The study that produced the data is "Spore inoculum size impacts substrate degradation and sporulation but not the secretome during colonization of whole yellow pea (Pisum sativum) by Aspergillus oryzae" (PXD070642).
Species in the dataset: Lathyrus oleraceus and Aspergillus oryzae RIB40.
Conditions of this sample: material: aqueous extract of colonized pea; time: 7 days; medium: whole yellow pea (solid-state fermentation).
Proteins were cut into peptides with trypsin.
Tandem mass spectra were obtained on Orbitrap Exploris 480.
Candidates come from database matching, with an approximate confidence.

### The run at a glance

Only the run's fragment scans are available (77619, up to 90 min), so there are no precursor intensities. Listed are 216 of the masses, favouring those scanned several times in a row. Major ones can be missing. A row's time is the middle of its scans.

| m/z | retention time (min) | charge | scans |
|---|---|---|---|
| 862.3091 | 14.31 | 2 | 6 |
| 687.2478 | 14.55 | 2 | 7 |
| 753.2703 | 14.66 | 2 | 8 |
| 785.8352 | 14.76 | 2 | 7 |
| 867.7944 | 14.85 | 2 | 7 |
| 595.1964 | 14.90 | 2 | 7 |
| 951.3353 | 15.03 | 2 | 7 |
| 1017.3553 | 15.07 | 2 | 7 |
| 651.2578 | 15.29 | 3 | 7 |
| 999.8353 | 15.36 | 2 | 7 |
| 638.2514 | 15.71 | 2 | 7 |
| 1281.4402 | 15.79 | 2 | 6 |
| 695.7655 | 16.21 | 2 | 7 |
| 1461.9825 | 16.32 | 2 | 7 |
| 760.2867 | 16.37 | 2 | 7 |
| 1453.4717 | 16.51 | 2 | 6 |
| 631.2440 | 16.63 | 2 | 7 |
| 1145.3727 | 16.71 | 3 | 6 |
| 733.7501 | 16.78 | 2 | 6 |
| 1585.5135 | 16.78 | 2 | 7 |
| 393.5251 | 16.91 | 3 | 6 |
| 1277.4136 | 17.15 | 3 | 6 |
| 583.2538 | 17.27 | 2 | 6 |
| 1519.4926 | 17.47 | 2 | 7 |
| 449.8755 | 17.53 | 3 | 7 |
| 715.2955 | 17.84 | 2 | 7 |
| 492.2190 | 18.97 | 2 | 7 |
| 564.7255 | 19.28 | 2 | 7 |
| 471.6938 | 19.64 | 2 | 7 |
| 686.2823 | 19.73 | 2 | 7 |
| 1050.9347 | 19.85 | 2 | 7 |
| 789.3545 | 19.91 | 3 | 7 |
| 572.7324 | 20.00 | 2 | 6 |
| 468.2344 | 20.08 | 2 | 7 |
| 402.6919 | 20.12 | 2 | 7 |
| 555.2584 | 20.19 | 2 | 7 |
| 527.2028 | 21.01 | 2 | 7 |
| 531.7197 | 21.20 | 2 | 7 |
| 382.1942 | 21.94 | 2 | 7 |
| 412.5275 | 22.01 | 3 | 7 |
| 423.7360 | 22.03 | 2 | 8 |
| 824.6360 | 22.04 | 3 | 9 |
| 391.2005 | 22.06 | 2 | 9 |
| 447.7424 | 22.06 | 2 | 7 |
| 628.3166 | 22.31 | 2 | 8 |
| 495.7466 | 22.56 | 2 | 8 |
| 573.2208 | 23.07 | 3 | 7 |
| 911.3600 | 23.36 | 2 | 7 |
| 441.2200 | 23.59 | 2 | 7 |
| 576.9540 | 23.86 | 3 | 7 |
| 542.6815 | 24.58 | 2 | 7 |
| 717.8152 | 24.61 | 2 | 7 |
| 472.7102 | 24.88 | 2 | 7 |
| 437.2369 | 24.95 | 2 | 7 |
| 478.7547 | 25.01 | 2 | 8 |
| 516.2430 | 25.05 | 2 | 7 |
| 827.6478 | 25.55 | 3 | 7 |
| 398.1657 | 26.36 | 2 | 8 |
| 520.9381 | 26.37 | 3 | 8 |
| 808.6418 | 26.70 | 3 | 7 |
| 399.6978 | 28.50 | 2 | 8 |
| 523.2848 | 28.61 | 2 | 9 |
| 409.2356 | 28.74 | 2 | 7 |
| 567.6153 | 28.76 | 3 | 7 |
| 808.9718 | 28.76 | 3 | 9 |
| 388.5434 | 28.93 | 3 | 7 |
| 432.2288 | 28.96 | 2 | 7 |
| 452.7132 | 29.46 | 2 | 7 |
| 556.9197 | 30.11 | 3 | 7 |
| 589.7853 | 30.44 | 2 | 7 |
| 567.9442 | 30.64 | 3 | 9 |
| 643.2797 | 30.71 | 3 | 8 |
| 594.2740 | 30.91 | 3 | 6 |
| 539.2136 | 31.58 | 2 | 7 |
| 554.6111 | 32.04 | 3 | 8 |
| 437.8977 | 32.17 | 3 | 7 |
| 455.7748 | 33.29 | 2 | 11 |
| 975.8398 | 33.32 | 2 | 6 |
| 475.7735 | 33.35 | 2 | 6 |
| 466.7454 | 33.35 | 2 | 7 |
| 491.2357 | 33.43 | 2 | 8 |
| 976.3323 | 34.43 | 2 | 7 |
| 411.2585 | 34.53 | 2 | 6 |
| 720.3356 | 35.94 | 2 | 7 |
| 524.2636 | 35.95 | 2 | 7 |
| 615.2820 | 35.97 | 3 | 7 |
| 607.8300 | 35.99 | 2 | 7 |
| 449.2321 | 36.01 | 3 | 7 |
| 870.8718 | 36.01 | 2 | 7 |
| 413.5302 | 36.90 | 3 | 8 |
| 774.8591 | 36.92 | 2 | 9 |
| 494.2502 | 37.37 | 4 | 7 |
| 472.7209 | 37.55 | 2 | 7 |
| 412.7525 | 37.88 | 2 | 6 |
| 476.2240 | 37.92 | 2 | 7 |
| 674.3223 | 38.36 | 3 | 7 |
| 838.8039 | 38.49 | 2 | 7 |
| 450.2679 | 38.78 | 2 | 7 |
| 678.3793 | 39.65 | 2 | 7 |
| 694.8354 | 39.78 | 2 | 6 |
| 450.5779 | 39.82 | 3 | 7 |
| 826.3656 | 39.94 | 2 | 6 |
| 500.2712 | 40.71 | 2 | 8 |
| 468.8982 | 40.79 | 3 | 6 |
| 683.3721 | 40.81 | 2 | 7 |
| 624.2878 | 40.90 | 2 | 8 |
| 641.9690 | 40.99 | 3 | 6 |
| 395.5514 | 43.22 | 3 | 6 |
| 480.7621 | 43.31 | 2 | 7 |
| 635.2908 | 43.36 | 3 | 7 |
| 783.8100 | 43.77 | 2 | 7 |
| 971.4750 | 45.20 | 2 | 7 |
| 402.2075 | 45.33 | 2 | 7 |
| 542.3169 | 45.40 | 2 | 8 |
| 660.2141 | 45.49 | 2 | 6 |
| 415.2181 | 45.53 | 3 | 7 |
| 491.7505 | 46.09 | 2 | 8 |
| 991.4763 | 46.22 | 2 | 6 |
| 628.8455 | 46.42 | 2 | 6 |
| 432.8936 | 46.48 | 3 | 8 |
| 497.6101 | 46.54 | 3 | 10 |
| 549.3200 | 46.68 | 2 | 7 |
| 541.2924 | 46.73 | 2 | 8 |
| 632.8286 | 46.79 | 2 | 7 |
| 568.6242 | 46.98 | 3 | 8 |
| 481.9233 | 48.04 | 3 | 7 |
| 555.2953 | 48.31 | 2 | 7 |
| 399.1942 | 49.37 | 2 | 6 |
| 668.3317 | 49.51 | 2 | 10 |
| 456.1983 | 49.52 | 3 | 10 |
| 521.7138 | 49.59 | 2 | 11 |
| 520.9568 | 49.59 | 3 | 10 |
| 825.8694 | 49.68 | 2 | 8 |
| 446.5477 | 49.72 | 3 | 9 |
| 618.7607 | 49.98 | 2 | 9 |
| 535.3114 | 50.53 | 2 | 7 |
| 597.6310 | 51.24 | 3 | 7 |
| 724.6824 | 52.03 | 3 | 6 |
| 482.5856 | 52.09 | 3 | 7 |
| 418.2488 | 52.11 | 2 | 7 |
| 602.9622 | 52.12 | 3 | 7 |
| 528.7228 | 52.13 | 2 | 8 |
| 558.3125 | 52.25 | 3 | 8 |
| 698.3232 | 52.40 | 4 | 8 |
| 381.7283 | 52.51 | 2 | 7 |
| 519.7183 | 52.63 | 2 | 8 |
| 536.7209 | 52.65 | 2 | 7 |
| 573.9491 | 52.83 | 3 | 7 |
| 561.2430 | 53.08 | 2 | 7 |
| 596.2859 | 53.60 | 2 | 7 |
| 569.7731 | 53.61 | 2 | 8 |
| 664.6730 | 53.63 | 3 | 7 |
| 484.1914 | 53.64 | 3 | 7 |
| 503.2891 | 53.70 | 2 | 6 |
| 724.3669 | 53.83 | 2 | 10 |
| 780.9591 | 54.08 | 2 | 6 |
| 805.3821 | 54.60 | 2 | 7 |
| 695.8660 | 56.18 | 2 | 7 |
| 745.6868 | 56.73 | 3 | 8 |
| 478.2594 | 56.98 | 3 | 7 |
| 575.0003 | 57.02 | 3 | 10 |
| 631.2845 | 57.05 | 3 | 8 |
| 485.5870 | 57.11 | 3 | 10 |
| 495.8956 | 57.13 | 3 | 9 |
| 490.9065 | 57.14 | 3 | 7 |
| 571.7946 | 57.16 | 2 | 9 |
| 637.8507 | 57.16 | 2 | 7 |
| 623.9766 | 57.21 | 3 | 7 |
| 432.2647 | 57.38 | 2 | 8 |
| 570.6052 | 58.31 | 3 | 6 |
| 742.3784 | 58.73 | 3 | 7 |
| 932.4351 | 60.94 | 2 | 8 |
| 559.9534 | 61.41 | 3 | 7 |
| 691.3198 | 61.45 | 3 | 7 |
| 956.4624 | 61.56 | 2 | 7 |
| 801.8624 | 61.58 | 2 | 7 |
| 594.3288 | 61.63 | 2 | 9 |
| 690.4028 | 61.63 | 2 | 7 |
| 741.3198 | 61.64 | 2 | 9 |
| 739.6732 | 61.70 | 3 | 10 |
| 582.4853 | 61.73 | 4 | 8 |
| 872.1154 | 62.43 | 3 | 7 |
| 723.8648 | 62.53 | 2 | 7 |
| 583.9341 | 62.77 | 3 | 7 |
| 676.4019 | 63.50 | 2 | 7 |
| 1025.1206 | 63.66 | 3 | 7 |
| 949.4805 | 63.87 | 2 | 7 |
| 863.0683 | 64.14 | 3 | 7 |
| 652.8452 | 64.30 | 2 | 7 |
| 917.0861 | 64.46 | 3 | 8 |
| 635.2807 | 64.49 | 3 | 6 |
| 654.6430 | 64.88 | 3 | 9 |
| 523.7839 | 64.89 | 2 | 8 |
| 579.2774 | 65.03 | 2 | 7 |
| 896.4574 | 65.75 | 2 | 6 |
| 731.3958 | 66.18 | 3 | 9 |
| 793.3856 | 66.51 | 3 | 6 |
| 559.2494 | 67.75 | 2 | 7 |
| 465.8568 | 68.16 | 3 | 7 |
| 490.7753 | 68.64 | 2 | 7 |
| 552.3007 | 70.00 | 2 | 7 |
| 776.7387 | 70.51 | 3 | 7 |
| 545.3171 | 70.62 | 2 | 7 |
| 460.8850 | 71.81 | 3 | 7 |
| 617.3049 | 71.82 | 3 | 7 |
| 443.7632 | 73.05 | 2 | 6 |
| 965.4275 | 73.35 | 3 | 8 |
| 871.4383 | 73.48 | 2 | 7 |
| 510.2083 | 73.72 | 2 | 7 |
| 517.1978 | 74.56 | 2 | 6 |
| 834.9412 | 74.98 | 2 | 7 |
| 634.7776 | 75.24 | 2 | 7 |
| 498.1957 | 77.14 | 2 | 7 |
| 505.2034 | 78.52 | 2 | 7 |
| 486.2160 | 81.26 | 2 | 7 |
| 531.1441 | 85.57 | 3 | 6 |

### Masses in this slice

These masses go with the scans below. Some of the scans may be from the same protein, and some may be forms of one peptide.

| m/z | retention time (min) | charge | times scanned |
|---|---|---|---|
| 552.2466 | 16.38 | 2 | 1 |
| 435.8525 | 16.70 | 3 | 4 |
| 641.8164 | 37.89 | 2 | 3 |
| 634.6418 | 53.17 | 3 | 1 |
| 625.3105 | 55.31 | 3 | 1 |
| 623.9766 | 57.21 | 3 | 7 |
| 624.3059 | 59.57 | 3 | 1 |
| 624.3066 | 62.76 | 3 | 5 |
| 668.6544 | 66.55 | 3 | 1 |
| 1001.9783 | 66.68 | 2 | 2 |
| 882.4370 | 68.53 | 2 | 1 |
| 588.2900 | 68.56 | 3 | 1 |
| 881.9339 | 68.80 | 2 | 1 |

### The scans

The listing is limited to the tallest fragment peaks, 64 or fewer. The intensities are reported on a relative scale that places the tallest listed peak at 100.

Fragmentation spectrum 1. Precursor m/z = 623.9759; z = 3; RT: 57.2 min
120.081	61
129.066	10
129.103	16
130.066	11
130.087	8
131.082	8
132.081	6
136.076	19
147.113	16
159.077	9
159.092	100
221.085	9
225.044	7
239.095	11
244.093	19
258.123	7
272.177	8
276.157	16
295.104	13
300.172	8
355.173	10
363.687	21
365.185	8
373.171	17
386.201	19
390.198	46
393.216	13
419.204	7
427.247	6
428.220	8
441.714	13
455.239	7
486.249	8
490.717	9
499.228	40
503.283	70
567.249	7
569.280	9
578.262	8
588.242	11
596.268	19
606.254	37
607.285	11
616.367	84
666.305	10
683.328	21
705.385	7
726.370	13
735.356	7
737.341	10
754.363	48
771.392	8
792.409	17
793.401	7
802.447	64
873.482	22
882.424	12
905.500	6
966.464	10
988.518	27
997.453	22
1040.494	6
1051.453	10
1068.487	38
Rank 1: FGLHNGGAQDAWLLNEK
Posterior probability: 99%
Marked peaks: 147.113 = y1 +K, 276.157 = y2 +E, 390.198 = y3 +N, 503.283 = y4 +L, 616.367 = y5 +L, 802.447 = y6 +W, 873.482 = y7 +A, 988.518 = y8 +D, 455.239 = b4, 569.280 = b5 +N, 683.328 = b7 +GG, 754.363 = b8 +A, 882.424 = b9 +Q, 441.714 = b9^2+, 997.453 = b10 +D, 499.228 = b10^2+, 1068.487 = b11 +A, 129.103 = y1-H2O, 130.087 = y1-NH3, 130.066 = y2-NH3^2+, 373.171 = y3-NH3, 486.249 = y4-NH3, 393.216 = y6-NH3^2+, 300.172 = b3-H2O, 666.305 = b7-NH3, 737.341 = b8-NH3, 490.717 = b10-NH3^2+, 1051.453 = b11-NH3, 427.247 = a4, 726.370 = a8, 1040.494 = a11, 129.066 = internal-GA, 244.093 = internal-QD, 258.123 = internal-AW, 120.081 = F immonium, 159.092 = W immonium

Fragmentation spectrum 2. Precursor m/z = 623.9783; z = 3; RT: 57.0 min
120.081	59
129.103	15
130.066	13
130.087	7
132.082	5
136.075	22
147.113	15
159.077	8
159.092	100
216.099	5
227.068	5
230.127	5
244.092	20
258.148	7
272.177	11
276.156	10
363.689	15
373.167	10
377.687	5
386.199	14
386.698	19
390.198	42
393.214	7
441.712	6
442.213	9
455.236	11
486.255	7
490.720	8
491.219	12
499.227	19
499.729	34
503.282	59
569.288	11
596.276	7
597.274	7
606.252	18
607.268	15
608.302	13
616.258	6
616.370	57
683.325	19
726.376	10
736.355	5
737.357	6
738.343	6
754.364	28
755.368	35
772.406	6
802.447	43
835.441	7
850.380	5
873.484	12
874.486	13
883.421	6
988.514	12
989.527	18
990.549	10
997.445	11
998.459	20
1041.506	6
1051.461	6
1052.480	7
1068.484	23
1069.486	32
The same precursor as scan 1 and at about the same time. Shared peaks include that scan's y1, y2, y3, y4, y5, y6, y7 and y8.
Rank 1: FGLHNGGAQDAWLLNEK
Posterior probability: 99%
Marked peaks: 147.113 = y1 +K, 276.156 = y2 +E, 390.198 = y3 +N, 503.282 = y4 +L, 616.370 = y5 +L, 802.447 = y6 +W, 873.484 = y7 +A, 988.514 = y8 +D, 455.236 = b4, 569.288 = b5 +N, 683.325 = b7 +GG, 754.364 = b8 +A, 377.687 = b8^2+, 441.712 = b9^2+ +Q, 997.445 = b10 +D, 499.227 = b10^2+, 1068.484 = b11 +A, 129.103 = y1-H2O, 130.087 = y1-NH3, 258.148 = y2-H2O, 130.066 = y2-NH3^2+, 373.167 = y3-NH3, 486.255 = y4-NH3, 393.214 = y6-NH3^2+, 608.302 = b6-H2O, 736.355 = b8-H2O, 490.720 = b10-NH3^2+, 1051.461 = b11-NH3, 216.099 = internal-QD-CO, 244.092 = internal-QD, 120.081 = F immonium, 159.092 = W immonium, 874.486 = y7 M+1

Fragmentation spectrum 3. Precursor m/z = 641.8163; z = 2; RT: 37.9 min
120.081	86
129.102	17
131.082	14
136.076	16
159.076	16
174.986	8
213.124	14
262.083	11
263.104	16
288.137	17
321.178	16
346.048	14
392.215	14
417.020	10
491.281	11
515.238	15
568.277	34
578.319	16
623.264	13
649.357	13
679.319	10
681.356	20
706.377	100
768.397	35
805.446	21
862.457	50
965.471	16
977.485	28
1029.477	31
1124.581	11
Rank 1: GTFDGVGASVASSK
Posterior probability: 99%
Marked peaks: 321.178 = y3 +SSK, 392.215 = y4 +A, 491.281 = y5 +V, 578.319 = y6 +S, 649.357 = y7 +A, 706.377 = y8 +G, 805.446 = y9 +V, 862.457 = y10 +G, 977.485 = y11 +D, 159.076 = b2 +GT, 129.102 = y1-H2O, 288.137 = b3-H2O, 131.082 = a2, 263.104 = internal-FD, 120.081 = F immonium

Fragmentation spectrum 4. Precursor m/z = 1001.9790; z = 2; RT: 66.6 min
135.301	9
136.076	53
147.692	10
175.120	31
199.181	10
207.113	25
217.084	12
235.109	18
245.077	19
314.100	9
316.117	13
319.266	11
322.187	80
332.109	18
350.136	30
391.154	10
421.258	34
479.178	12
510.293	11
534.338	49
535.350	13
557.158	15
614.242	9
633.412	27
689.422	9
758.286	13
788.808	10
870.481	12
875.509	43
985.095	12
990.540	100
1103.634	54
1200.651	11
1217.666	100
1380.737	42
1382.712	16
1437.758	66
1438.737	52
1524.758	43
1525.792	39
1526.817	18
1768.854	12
Rank 1: YADESGYNIDNQVLVFR
Posterior probability: 99%
Marked peaks: 175.120 = y1 +R, 322.187 = y2 +F, 421.258 = y3 +V, 534.338 = y4 +L, 633.412 = y5 +V, 875.509 = y7 +NQ, 990.540 = y8 +D, 1103.634 = y9 +I, 1217.666 = y10 +N, 1380.737 = y11 +Y, 1437.758 = y12 +G, 1524.758 = y13 +S, 1768.854 = y15 +DE, 235.109 = b2 +YA, 350.136 = b3 +D, 479.178 = b4 +E, 1200.651 = y10-NH3, 207.113 = a2, 217.084 = internal-ES, 245.077 = internal-DE, 314.100 = internal-DES-H2O, 316.117 = internal-ADE, 332.109 = internal-DES, 136.076 = Y immonium

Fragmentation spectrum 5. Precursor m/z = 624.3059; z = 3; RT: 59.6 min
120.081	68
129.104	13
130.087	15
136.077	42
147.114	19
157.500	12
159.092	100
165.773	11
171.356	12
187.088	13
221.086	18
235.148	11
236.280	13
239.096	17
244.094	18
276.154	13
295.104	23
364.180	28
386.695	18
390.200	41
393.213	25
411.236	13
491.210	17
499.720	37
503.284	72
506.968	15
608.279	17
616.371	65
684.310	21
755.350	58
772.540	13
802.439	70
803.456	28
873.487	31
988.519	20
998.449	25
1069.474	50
Against scan 2, the neutral mass is about 0.98 Da heavier. Recurring here: that scan's y1, y2, y3, y4, y5, y6, y7 and y8. Shifted by that mass, divided by the ion's charge: that scan's b7 to 684.310, b8 to 755.350, b10 to 998.449, b10^2+ to 499.720, b11 to 1069.474.
Rank 1: FGLHN[+0.9840]GGAQDAWLLNEK
Posterior probability: 90%
Marked peaks: 147.114 = y1 +K, 276.154 = y2 +E, 390.200 = y3 +N, 503.284 = y4 +L, 616.371 = y5 +L, 802.439 = y6 +W, 873.487 = y7 +A, 988.519 = y8 +D, 684.310 = b7, 755.350 = b8 +A, 998.449 = b10 +QD, 499.720 = b10^2+, 1069.474 = b11 +A, 129.104 = y1-H2O, 130.087 = y1-NH3, 393.213 = y6-NH3^2+, 187.088 = b2-H2O, 491.210 = b10-NH3^2+, 244.094 = internal-QD, 120.081 = F immonium, 159.092 = W immonium

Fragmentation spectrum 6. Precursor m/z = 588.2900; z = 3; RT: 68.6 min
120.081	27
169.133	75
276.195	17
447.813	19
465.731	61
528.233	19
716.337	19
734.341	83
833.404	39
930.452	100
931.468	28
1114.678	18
Rank 1: WESFALVPVDTDQQK
Posterior probability: 60%
Next best: another sequence or form, 40%
Marked peaks: 930.452 = y8, 465.731 = y8^2+, 734.341 = b6, 833.404 = b7 +V, 716.337 = b6-H2O, 528.233 = internal-PVDTD, 120.081 = F immonium

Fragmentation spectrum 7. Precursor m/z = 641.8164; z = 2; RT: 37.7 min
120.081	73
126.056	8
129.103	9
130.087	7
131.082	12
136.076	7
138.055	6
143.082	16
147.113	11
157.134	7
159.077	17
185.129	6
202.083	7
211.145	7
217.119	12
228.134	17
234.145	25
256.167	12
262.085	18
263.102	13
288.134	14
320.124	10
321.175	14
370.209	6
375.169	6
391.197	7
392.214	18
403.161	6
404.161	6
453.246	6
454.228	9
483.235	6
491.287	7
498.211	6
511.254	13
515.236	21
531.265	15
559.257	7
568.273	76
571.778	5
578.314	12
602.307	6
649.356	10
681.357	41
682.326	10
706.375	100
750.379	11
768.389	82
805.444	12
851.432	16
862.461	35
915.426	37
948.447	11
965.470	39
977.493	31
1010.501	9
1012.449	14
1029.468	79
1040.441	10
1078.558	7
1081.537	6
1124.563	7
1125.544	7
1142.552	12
Same precursor as scan 3 and at about the same time. Shared peaks include scan 3's y4, y5, y6, y7, y8, y9, y10 and y11.
Rank 1: GTFDGVGASVASSK
Posterior probability: 99%
Marked peaks: 147.113 = y1 +K, 234.145 = y2 +S, 321.175 = y3 +S, 392.214 = y4 +A, 491.287 = y5 +V, 578.314 = y6 +S, 649.356 = y7 +A, 706.375 = y8 +G, 805.444 = y9 +V, 862.461 = y10 +G, 977.493 = y11 +D, 1124.563 = y12 +F, 159.077 = b2 +GT, 129.103 = y1-H2O, 130.087 = y1-NH3, 217.119 = y2-NH3, 288.134 = b3-H2O, 403.161 = b4-H2O, 559.257 = b6-H2O, 131.082 = a2, 228.134 = internal-VGA, 320.124 = internal-FDG, 120.081 = F immonium
Probable co-eluting peptide: AAINM[+15.9949]SLGGGYSK [z=2] - 143.082 = b2, 256.167 = b3, 370.209 = b4, 454.228 = y4, 511.254 = y5, 568.273 = y6, 681.357 = y7, 768.389 = y8, 915.426 = y9, 1029.468 = y10, 1142.552 = y11

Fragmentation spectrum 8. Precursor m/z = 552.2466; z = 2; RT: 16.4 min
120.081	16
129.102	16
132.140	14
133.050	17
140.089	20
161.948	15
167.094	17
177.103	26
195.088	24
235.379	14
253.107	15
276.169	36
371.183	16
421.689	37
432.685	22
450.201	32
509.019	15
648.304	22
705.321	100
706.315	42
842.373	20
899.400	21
Rank 1: GFGHGQDETR
Posterior probability: 99%
Marked peaks: 276.169 = y2 +TR, 648.304 = y5 +QDE, 705.321 = y6 +G, 842.373 = y7 +H, 421.689 = y7^2+, 899.400 = y8 +G, 450.201 = y8^2+, 177.103 = a2, 167.094 = internal-GH-CO, 195.088 = internal-GH, 120.081 = F immonium

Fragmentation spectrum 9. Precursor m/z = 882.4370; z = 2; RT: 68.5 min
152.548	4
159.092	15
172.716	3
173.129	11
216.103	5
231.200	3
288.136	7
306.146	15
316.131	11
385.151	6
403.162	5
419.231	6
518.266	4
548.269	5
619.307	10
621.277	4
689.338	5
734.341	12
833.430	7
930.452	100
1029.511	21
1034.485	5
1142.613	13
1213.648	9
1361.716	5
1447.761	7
Rank 1: WESFALVPVDTDQQK via the M+1 peak
Posterior probability: 99%
Marked peaks: 518.266 = y4, 619.307 = y5 +T, 930.452 = y8 +PVD, 1029.511 = y9 +V, 1142.613 = y10 +L, 1213.648 = y11 +A, 1447.761 = y13 +SF, 316.131 = b2 +WE, 403.162 = b3 +S, 621.277 = b5 +FA, 734.341 = b6 +L, 833.430 = b7 +V, 385.151 = b3-H2O, 288.136 = a2, 306.146 = internal-SFA, 419.231 = internal-SFAL, 159.092 = W immonium

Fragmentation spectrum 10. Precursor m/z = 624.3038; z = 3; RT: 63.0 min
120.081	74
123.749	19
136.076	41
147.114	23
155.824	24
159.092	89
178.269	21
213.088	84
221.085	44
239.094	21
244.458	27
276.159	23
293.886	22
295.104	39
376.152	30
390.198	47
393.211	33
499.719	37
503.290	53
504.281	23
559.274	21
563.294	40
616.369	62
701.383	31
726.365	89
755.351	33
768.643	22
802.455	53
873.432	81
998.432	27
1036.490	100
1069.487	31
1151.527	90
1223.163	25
The same precursor as scan 5, but 3 min later. Shared peaks include that scan's b10^2+, b11, y1, y2, y3, y4, y5 and y6.
Rank 1: FGLHN[+0.9840]GGAQDAWLLNEK
Posterior probability: 98%
Marked peaks: 147.114 = y1 +K, 276.159 = y2 +E, 390.198 = y3 +N, 503.290 = y4 +L, 616.369 = y5 +L, 802.455 = y6 +W, 755.351 = b8, 998.432 = b10 +QD, 499.719 = b10^2+, 1069.487 = b11 +A, 393.211 = y6-NH3^2+, 120.081 = F immonium, 159.092 = W immonium

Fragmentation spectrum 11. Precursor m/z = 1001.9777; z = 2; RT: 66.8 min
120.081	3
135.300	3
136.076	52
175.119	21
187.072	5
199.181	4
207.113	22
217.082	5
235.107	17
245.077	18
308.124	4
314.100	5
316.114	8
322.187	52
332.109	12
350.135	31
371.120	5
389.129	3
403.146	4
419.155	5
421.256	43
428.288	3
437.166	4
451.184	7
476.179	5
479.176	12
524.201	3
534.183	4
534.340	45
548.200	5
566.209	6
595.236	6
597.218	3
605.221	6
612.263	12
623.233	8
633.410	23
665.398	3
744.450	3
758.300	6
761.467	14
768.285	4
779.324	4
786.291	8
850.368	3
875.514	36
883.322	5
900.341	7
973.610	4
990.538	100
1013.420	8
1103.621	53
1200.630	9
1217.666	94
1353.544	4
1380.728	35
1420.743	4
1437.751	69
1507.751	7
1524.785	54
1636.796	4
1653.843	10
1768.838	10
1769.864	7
The same precursor as scan 4 and at about the same time. The peaks in common include that scan's y7, y8, y9, y10, y11, y12, y13 and y15.
Rank 1: YADESGYNIDNQVLVFR
Posterior probability: 99%
Marked peaks: 175.119 = y1 +R, 322.187 = y2 +F, 421.256 = y3 +V, 534.340 = y4 +L, 633.410 = y5 +V, 761.467 = y6 +Q, 875.514 = y7 +N, 990.538 = y8 +D, 1103.621 = y9 +I, 1217.666 = y10 +N, 1380.728 = y11 +Y, 1437.751 = y12 +G, 1524.785 = y13 +S, 1768.838 = y15 +DE, 235.107 = b2 +YA, 350.135 = b3 +D, 479.176 = b4 +E, 566.209 = b5 +S, 623.233 = b6 +G, 786.291 = b7 +Y, 900.341 = b8 +N, 1013.420 = b9 +I, 1200.630 = y10-NH3, 1507.751 = y13-NH3, 1636.796 = y14-NH3, 548.200 = b5-H2O, 605.221 = b6-H2O, 768.285 = b7-H2O, 207.113 = a2, 451.184 = a4, 595.236 = a6, 758.300 = a7, 187.072 = internal-AD, 217.082 = internal-ES, 245.077 = internal-DE, 308.124 = internal-SGY, 314.100 = internal-DES-H2O, 316.114 = internal-ADE, 332.109 = internal-DES, 389.129 = internal-DESG, 403.146 = internal-ADES, 437.166 = internal-ESGY, 120.081 = F immonium, 136.076 = Y immonium

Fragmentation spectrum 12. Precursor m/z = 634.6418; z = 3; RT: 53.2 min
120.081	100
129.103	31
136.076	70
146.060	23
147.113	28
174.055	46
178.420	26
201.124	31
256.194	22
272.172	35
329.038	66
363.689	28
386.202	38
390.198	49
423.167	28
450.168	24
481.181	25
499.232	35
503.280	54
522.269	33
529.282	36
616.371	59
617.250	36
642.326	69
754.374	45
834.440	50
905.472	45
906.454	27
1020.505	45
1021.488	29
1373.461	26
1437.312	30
Relative to scan 2, this peptide measures about 31.99 Da heavier. Shared peaks include that scan's b8, b10^2+, y1, y3, y4 and y5. Moved by the same mass: scan 2's y6 to 834.440, y7 to 905.472, y8 to 1020.505.
Rank 1: FGLHNGGAQDAW[+31.9898]LLNEK
Posterior probability: 90%
Marked peaks: 147.113 = y1 +K, 390.198 = y3 +NE, 503.280 = y4 +L, 616.371 = y5 +L, 834.440 = y6 +W[+31.9898], 905.472 = y7 +A, 1020.505 = y8 +D, 754.374 = b8, 499.232 = b10^2+ +QD, 129.103 = y1-H2O, 120.081 = F immonium

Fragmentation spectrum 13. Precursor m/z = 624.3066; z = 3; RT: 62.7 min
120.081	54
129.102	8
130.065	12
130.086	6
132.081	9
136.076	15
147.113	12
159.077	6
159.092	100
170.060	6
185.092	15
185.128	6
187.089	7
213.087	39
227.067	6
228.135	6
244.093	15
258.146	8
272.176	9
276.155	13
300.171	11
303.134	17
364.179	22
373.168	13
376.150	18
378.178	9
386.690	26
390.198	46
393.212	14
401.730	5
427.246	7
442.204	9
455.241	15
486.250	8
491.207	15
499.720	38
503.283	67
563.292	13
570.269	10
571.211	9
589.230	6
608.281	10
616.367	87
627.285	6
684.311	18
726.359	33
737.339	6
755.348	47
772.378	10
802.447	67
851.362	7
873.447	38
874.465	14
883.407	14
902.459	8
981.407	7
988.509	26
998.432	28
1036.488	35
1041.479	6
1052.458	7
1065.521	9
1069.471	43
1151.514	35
Same precursor as scan 5, but 3 min later. The peaks in common include scan 5's b11, y1, y2, y3, y4, y5, y6 and y8.
Rank 1: FGLHN[+0.9840]GGAQDAWLLNEK
Posterior probability: 98%
Marked peaks: 147.113 = y1 +K, 276.155 = y2 +E, 390.198 = y3 +N, 503.283 = y4 +L, 616.367 = y5 +L, 802.447 = y6 +W, 401.730 = y6^2+, 988.509 = y8 +DA, 455.241 = b4, 570.269 = b5 +N[+0.9840], 627.285 = b6 +G, 684.311 = b7 +G, 755.348 = b8 +A, 378.178 = b8^2+, 883.407 = b9 +Q, 442.204 = b9^2+, 998.432 = b10 +D, 499.720 = b10^2+, 1069.471 = b11 +A, 129.102 = y1-H2O, 130.086 = y1-NH3, 258.146 = y2-H2O, 373.168 = y3-NH3, 393.212 = y6-NH3^2+, 187.089 = b2-H2O, 300.171 = b3-H2O, 737.339 = b8-H2O, 981.407 = b10-NH3, 491.207 = b10-NH3^2+, 427.246 = a4, 1041.479 = a11, 228.135 = internal-LN, 244.093 = internal-QD, 120.081 = F immonium, 159.092 = W immonium

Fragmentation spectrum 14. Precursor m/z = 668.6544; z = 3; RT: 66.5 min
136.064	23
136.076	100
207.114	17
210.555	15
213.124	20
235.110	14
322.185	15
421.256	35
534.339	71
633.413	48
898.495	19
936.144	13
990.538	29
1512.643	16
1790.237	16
Rank 1: YADESGYNIDNQVLVFR via the M+1 peak
Posterior probability: 90%
Marked peaks: 322.185 = y2 +FR, 421.256 = y3 +V, 534.339 = y4 +L, 633.413 = y5 +V, 990.538 = y8 +DNQ, 235.110 = b2 +YA, 207.114 = a2, 136.076 = Y immonium

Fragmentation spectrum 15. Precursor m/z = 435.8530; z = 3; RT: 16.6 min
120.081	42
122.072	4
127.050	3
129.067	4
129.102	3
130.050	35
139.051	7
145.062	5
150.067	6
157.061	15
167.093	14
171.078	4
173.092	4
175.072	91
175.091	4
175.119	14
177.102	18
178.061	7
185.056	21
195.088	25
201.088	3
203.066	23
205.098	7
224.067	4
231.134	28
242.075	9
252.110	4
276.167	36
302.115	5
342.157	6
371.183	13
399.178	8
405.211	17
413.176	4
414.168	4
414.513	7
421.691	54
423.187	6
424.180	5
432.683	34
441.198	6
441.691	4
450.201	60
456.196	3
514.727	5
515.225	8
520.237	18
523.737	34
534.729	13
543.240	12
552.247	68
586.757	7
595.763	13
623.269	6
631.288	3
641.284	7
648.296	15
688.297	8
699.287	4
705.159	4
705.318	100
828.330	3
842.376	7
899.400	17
Compared with scan 8, the neutral mass is about 202.06 Da heavier. The peaks in common include scan 8's y2, y5, y6, y7, y7^2+, y8 and y8^2+.
Rank 1: DSGFGHGQDETR
Posterior probability: 99%
Marked peaks: 175.119 = y1 +R, 276.167 = y2 +T, 405.211 = y3 +E, 520.237 = y4 +D, 648.296 = y5 +Q, 705.318 = y6 +G, 842.376 = y7 +H, 421.691 = y7^2+, 899.400 = y8 +G, 450.201 = y8^2+, 523.737 = y9^2+ +F, 552.247 = y10^2+ +G, 595.763 = y11^2+ +S, 203.066 = b2 +DS, 252.110 = y4-NH3^2+, 688.297 = y6-NH3, 413.176 = y7-NH3^2+, 441.198 = y8-H2O^2+, 441.691 = y8-NH3^2+, 514.727 = y9-H2O^2+, 515.225 = y9-NH3^2+, 543.240 = y10-H2O^2+, 586.757 = y11-H2O^2+, 185.056 = b2-H2O, 242.075 = b3-H2O, 175.072 = a2, 127.050 = internal-SG-H2O, 145.062 = internal-SG, 167.093 = internal-GH-CO, 177.102 = internal-GF-CO, 195.088 = internal-GH, 205.098 = internal-GF, 342.157 = internal-FGH, 399.178 = internal-GFGH, 120.081 = F immonium

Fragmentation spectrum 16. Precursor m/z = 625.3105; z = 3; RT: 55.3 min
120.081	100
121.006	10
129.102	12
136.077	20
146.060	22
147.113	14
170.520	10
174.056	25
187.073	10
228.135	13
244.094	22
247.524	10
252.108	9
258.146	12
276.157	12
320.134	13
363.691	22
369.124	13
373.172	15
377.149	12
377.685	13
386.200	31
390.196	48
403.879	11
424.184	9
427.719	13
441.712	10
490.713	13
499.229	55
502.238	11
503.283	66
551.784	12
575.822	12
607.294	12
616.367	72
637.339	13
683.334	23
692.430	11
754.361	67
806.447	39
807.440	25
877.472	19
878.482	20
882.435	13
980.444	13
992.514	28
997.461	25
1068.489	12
Relative to scan 2, the neutral mass is about 4.00 Da heavier. The peaks in common include scan 2's b10, b10^2+, b11, y1, y2, y3, y4 and y5. Shifted by that mass: scan 2's y6 to 806.447, y7 to 877.472, y8 to 992.514.
Rank 1: FGLHNGGAQDAW[+3.9949]LLNEK
Posterior probability: 90%
Marked peaks: 147.113 = y1 +K, 276.157 = y2 +E, 390.196 = y3 +N, 503.283 = y4 +L, 616.367 = y5 +L, 806.447 = y6 +W[+3.9949], 877.472 = y7 +A, 992.514 = y8 +D, 683.334 = b7, 754.361 = b8 +A, 377.685 = b8^2+, 882.435 = b9 +Q, 441.712 = b9^2+, 997.461 = b10 +D, 499.229 = b10^2+, 1068.489 = b11 +A, 129.102 = y1-H2O, 258.146 = y2-H2O, 373.172 = y3-NH3, 551.784 = y9-H2O^2+, 490.713 = b10-NH3^2+, 187.073 = internal-DA, 228.135 = internal-LN, 244.094 = internal-QD, 252.108 = internal-HN, 120.081 = F immonium, 878.482 = y7 M+1

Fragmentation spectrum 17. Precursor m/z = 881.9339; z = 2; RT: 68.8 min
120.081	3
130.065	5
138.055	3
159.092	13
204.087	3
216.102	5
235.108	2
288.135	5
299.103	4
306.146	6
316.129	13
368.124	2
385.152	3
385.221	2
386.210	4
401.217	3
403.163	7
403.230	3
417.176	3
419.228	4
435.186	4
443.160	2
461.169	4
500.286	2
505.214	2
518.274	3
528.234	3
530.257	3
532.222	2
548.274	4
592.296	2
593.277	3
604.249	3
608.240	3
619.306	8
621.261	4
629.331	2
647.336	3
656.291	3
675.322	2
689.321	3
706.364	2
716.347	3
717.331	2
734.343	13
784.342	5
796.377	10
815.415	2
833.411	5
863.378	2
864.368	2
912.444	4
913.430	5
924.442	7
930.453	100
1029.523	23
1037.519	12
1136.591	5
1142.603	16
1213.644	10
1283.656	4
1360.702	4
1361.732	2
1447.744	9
Rank 1: WESFALVPVDTDQQK
Posterior probability: 99%
Marked peaks: 403.230 = y3 +QQK, 619.306 = y5 +TD, 930.453 = y8 +PVD, 1142.603 = y10 +LV, 1213.644 = y11 +A, 1360.702 = y12 +F, 1447.744 = y13 +S, 316.129 = b2 +WE, 403.163 = b3 +S, 621.261 = b5 +FA, 734.343 = b6 +L, 833.411 = b7 +V, 1029.523 = b9 +PV, 385.221 = y3-H2O, 386.210 = y3-NH3, 913.430 = y8-NH3, 385.152 = b3-H2O, 532.222 = b4-H2O, 716.347 = b6-H2O, 815.415 = b7-H2O, 288.135 = a2, 235.108 = internal-SF, 306.146 = internal-SFA, 419.228 = internal-SFAL, 435.186 = internal-ESFA, 656.291 = internal-PVDTDQ, 120.081 = F immonium, 159.092 = W immonium

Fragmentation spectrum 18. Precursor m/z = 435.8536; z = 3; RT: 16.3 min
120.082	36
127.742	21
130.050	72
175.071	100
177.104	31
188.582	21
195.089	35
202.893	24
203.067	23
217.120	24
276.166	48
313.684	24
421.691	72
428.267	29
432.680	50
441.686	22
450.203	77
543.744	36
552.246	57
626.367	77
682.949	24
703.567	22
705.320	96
The same precursor as scan 15 and at about the same time. Recurring here: that scan's b2, y2, y6, y7^2+, y8^2+ and y10^2+.
Rank 1: DSGFGHGQDETR
Posterior probability: 90%
Marked peaks: 276.166 = y2 +TR, 705.320 = y6, 421.691 = y7^2+ +H, 450.203 = y8^2+ +G, 552.246 = y10^2+ +GF, 203.067 = b2 +DS, 441.686 = y8-NH3^2+, 175.071 = a2, 195.089 = internal-GH, 120.082 = F immonium

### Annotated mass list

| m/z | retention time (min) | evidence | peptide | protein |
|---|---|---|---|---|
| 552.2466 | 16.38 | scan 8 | GFGHGQDETR | DNA, SC005 (Q2UQ90) |
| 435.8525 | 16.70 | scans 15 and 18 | DSGFGHGQDETR | DNA, SC005 (Q2UQ90) |
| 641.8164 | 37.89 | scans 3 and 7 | GTFDGVGASVASSK | DNA, SC005 (Q2UQ90) |
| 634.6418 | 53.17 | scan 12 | FGLHNGGAQDAW[+31.9898]LLNEK | DNA, SC005 (Q2UQ90) |
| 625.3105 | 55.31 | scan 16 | FGLHNGGAQDAW[+3.9949]LLNEK | DNA, SC005 (Q2UQ90) |
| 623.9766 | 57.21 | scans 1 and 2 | FGLHNGGAQDAWLLNEK | DNA, SC005 (Q2UQ90) |
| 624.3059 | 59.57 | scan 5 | FGLHN[+0.9840]GGAQDAWLLNEK | DNA, SC005 (Q2UQ90) |
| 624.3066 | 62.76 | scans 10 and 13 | FGLHN[+0.9840]GGAQDAWLLNEK | DNA, SC005 (Q2UQ90) |
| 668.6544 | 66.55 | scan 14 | YADESGYNIDNQVLVFR via the M+1 peak | DNA, SC005 (Q2UQ90) |
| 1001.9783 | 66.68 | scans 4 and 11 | YADESGYNIDNQVLVFR | DNA, SC005 (Q2UQ90) |
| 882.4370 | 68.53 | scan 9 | WESFALVPVDTDQQK via the M+1 peak | DNA, SC005 (Q2UQ90) |
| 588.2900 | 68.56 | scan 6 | WESFALVPVDTDQQK (uncertain) | DNA, SC005 (Q2UQ90), if the peptide is right |
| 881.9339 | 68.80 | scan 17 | WESFALVPVDTDQQK | DNA, SC005 (Q2UQ90) |

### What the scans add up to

- Scans 1, 2, 3, 4, 5, 7, 8, 9, 10, 11, 12, 13, 14, 15, 16, 17 and 18: 6 peptides of DNA, SC005 (AO090005001347, Q2UQ90). These scans cover residues 391-402, 422-435, 462-493 and 525-541 of its 544 residues. Scan 6 may belong here too.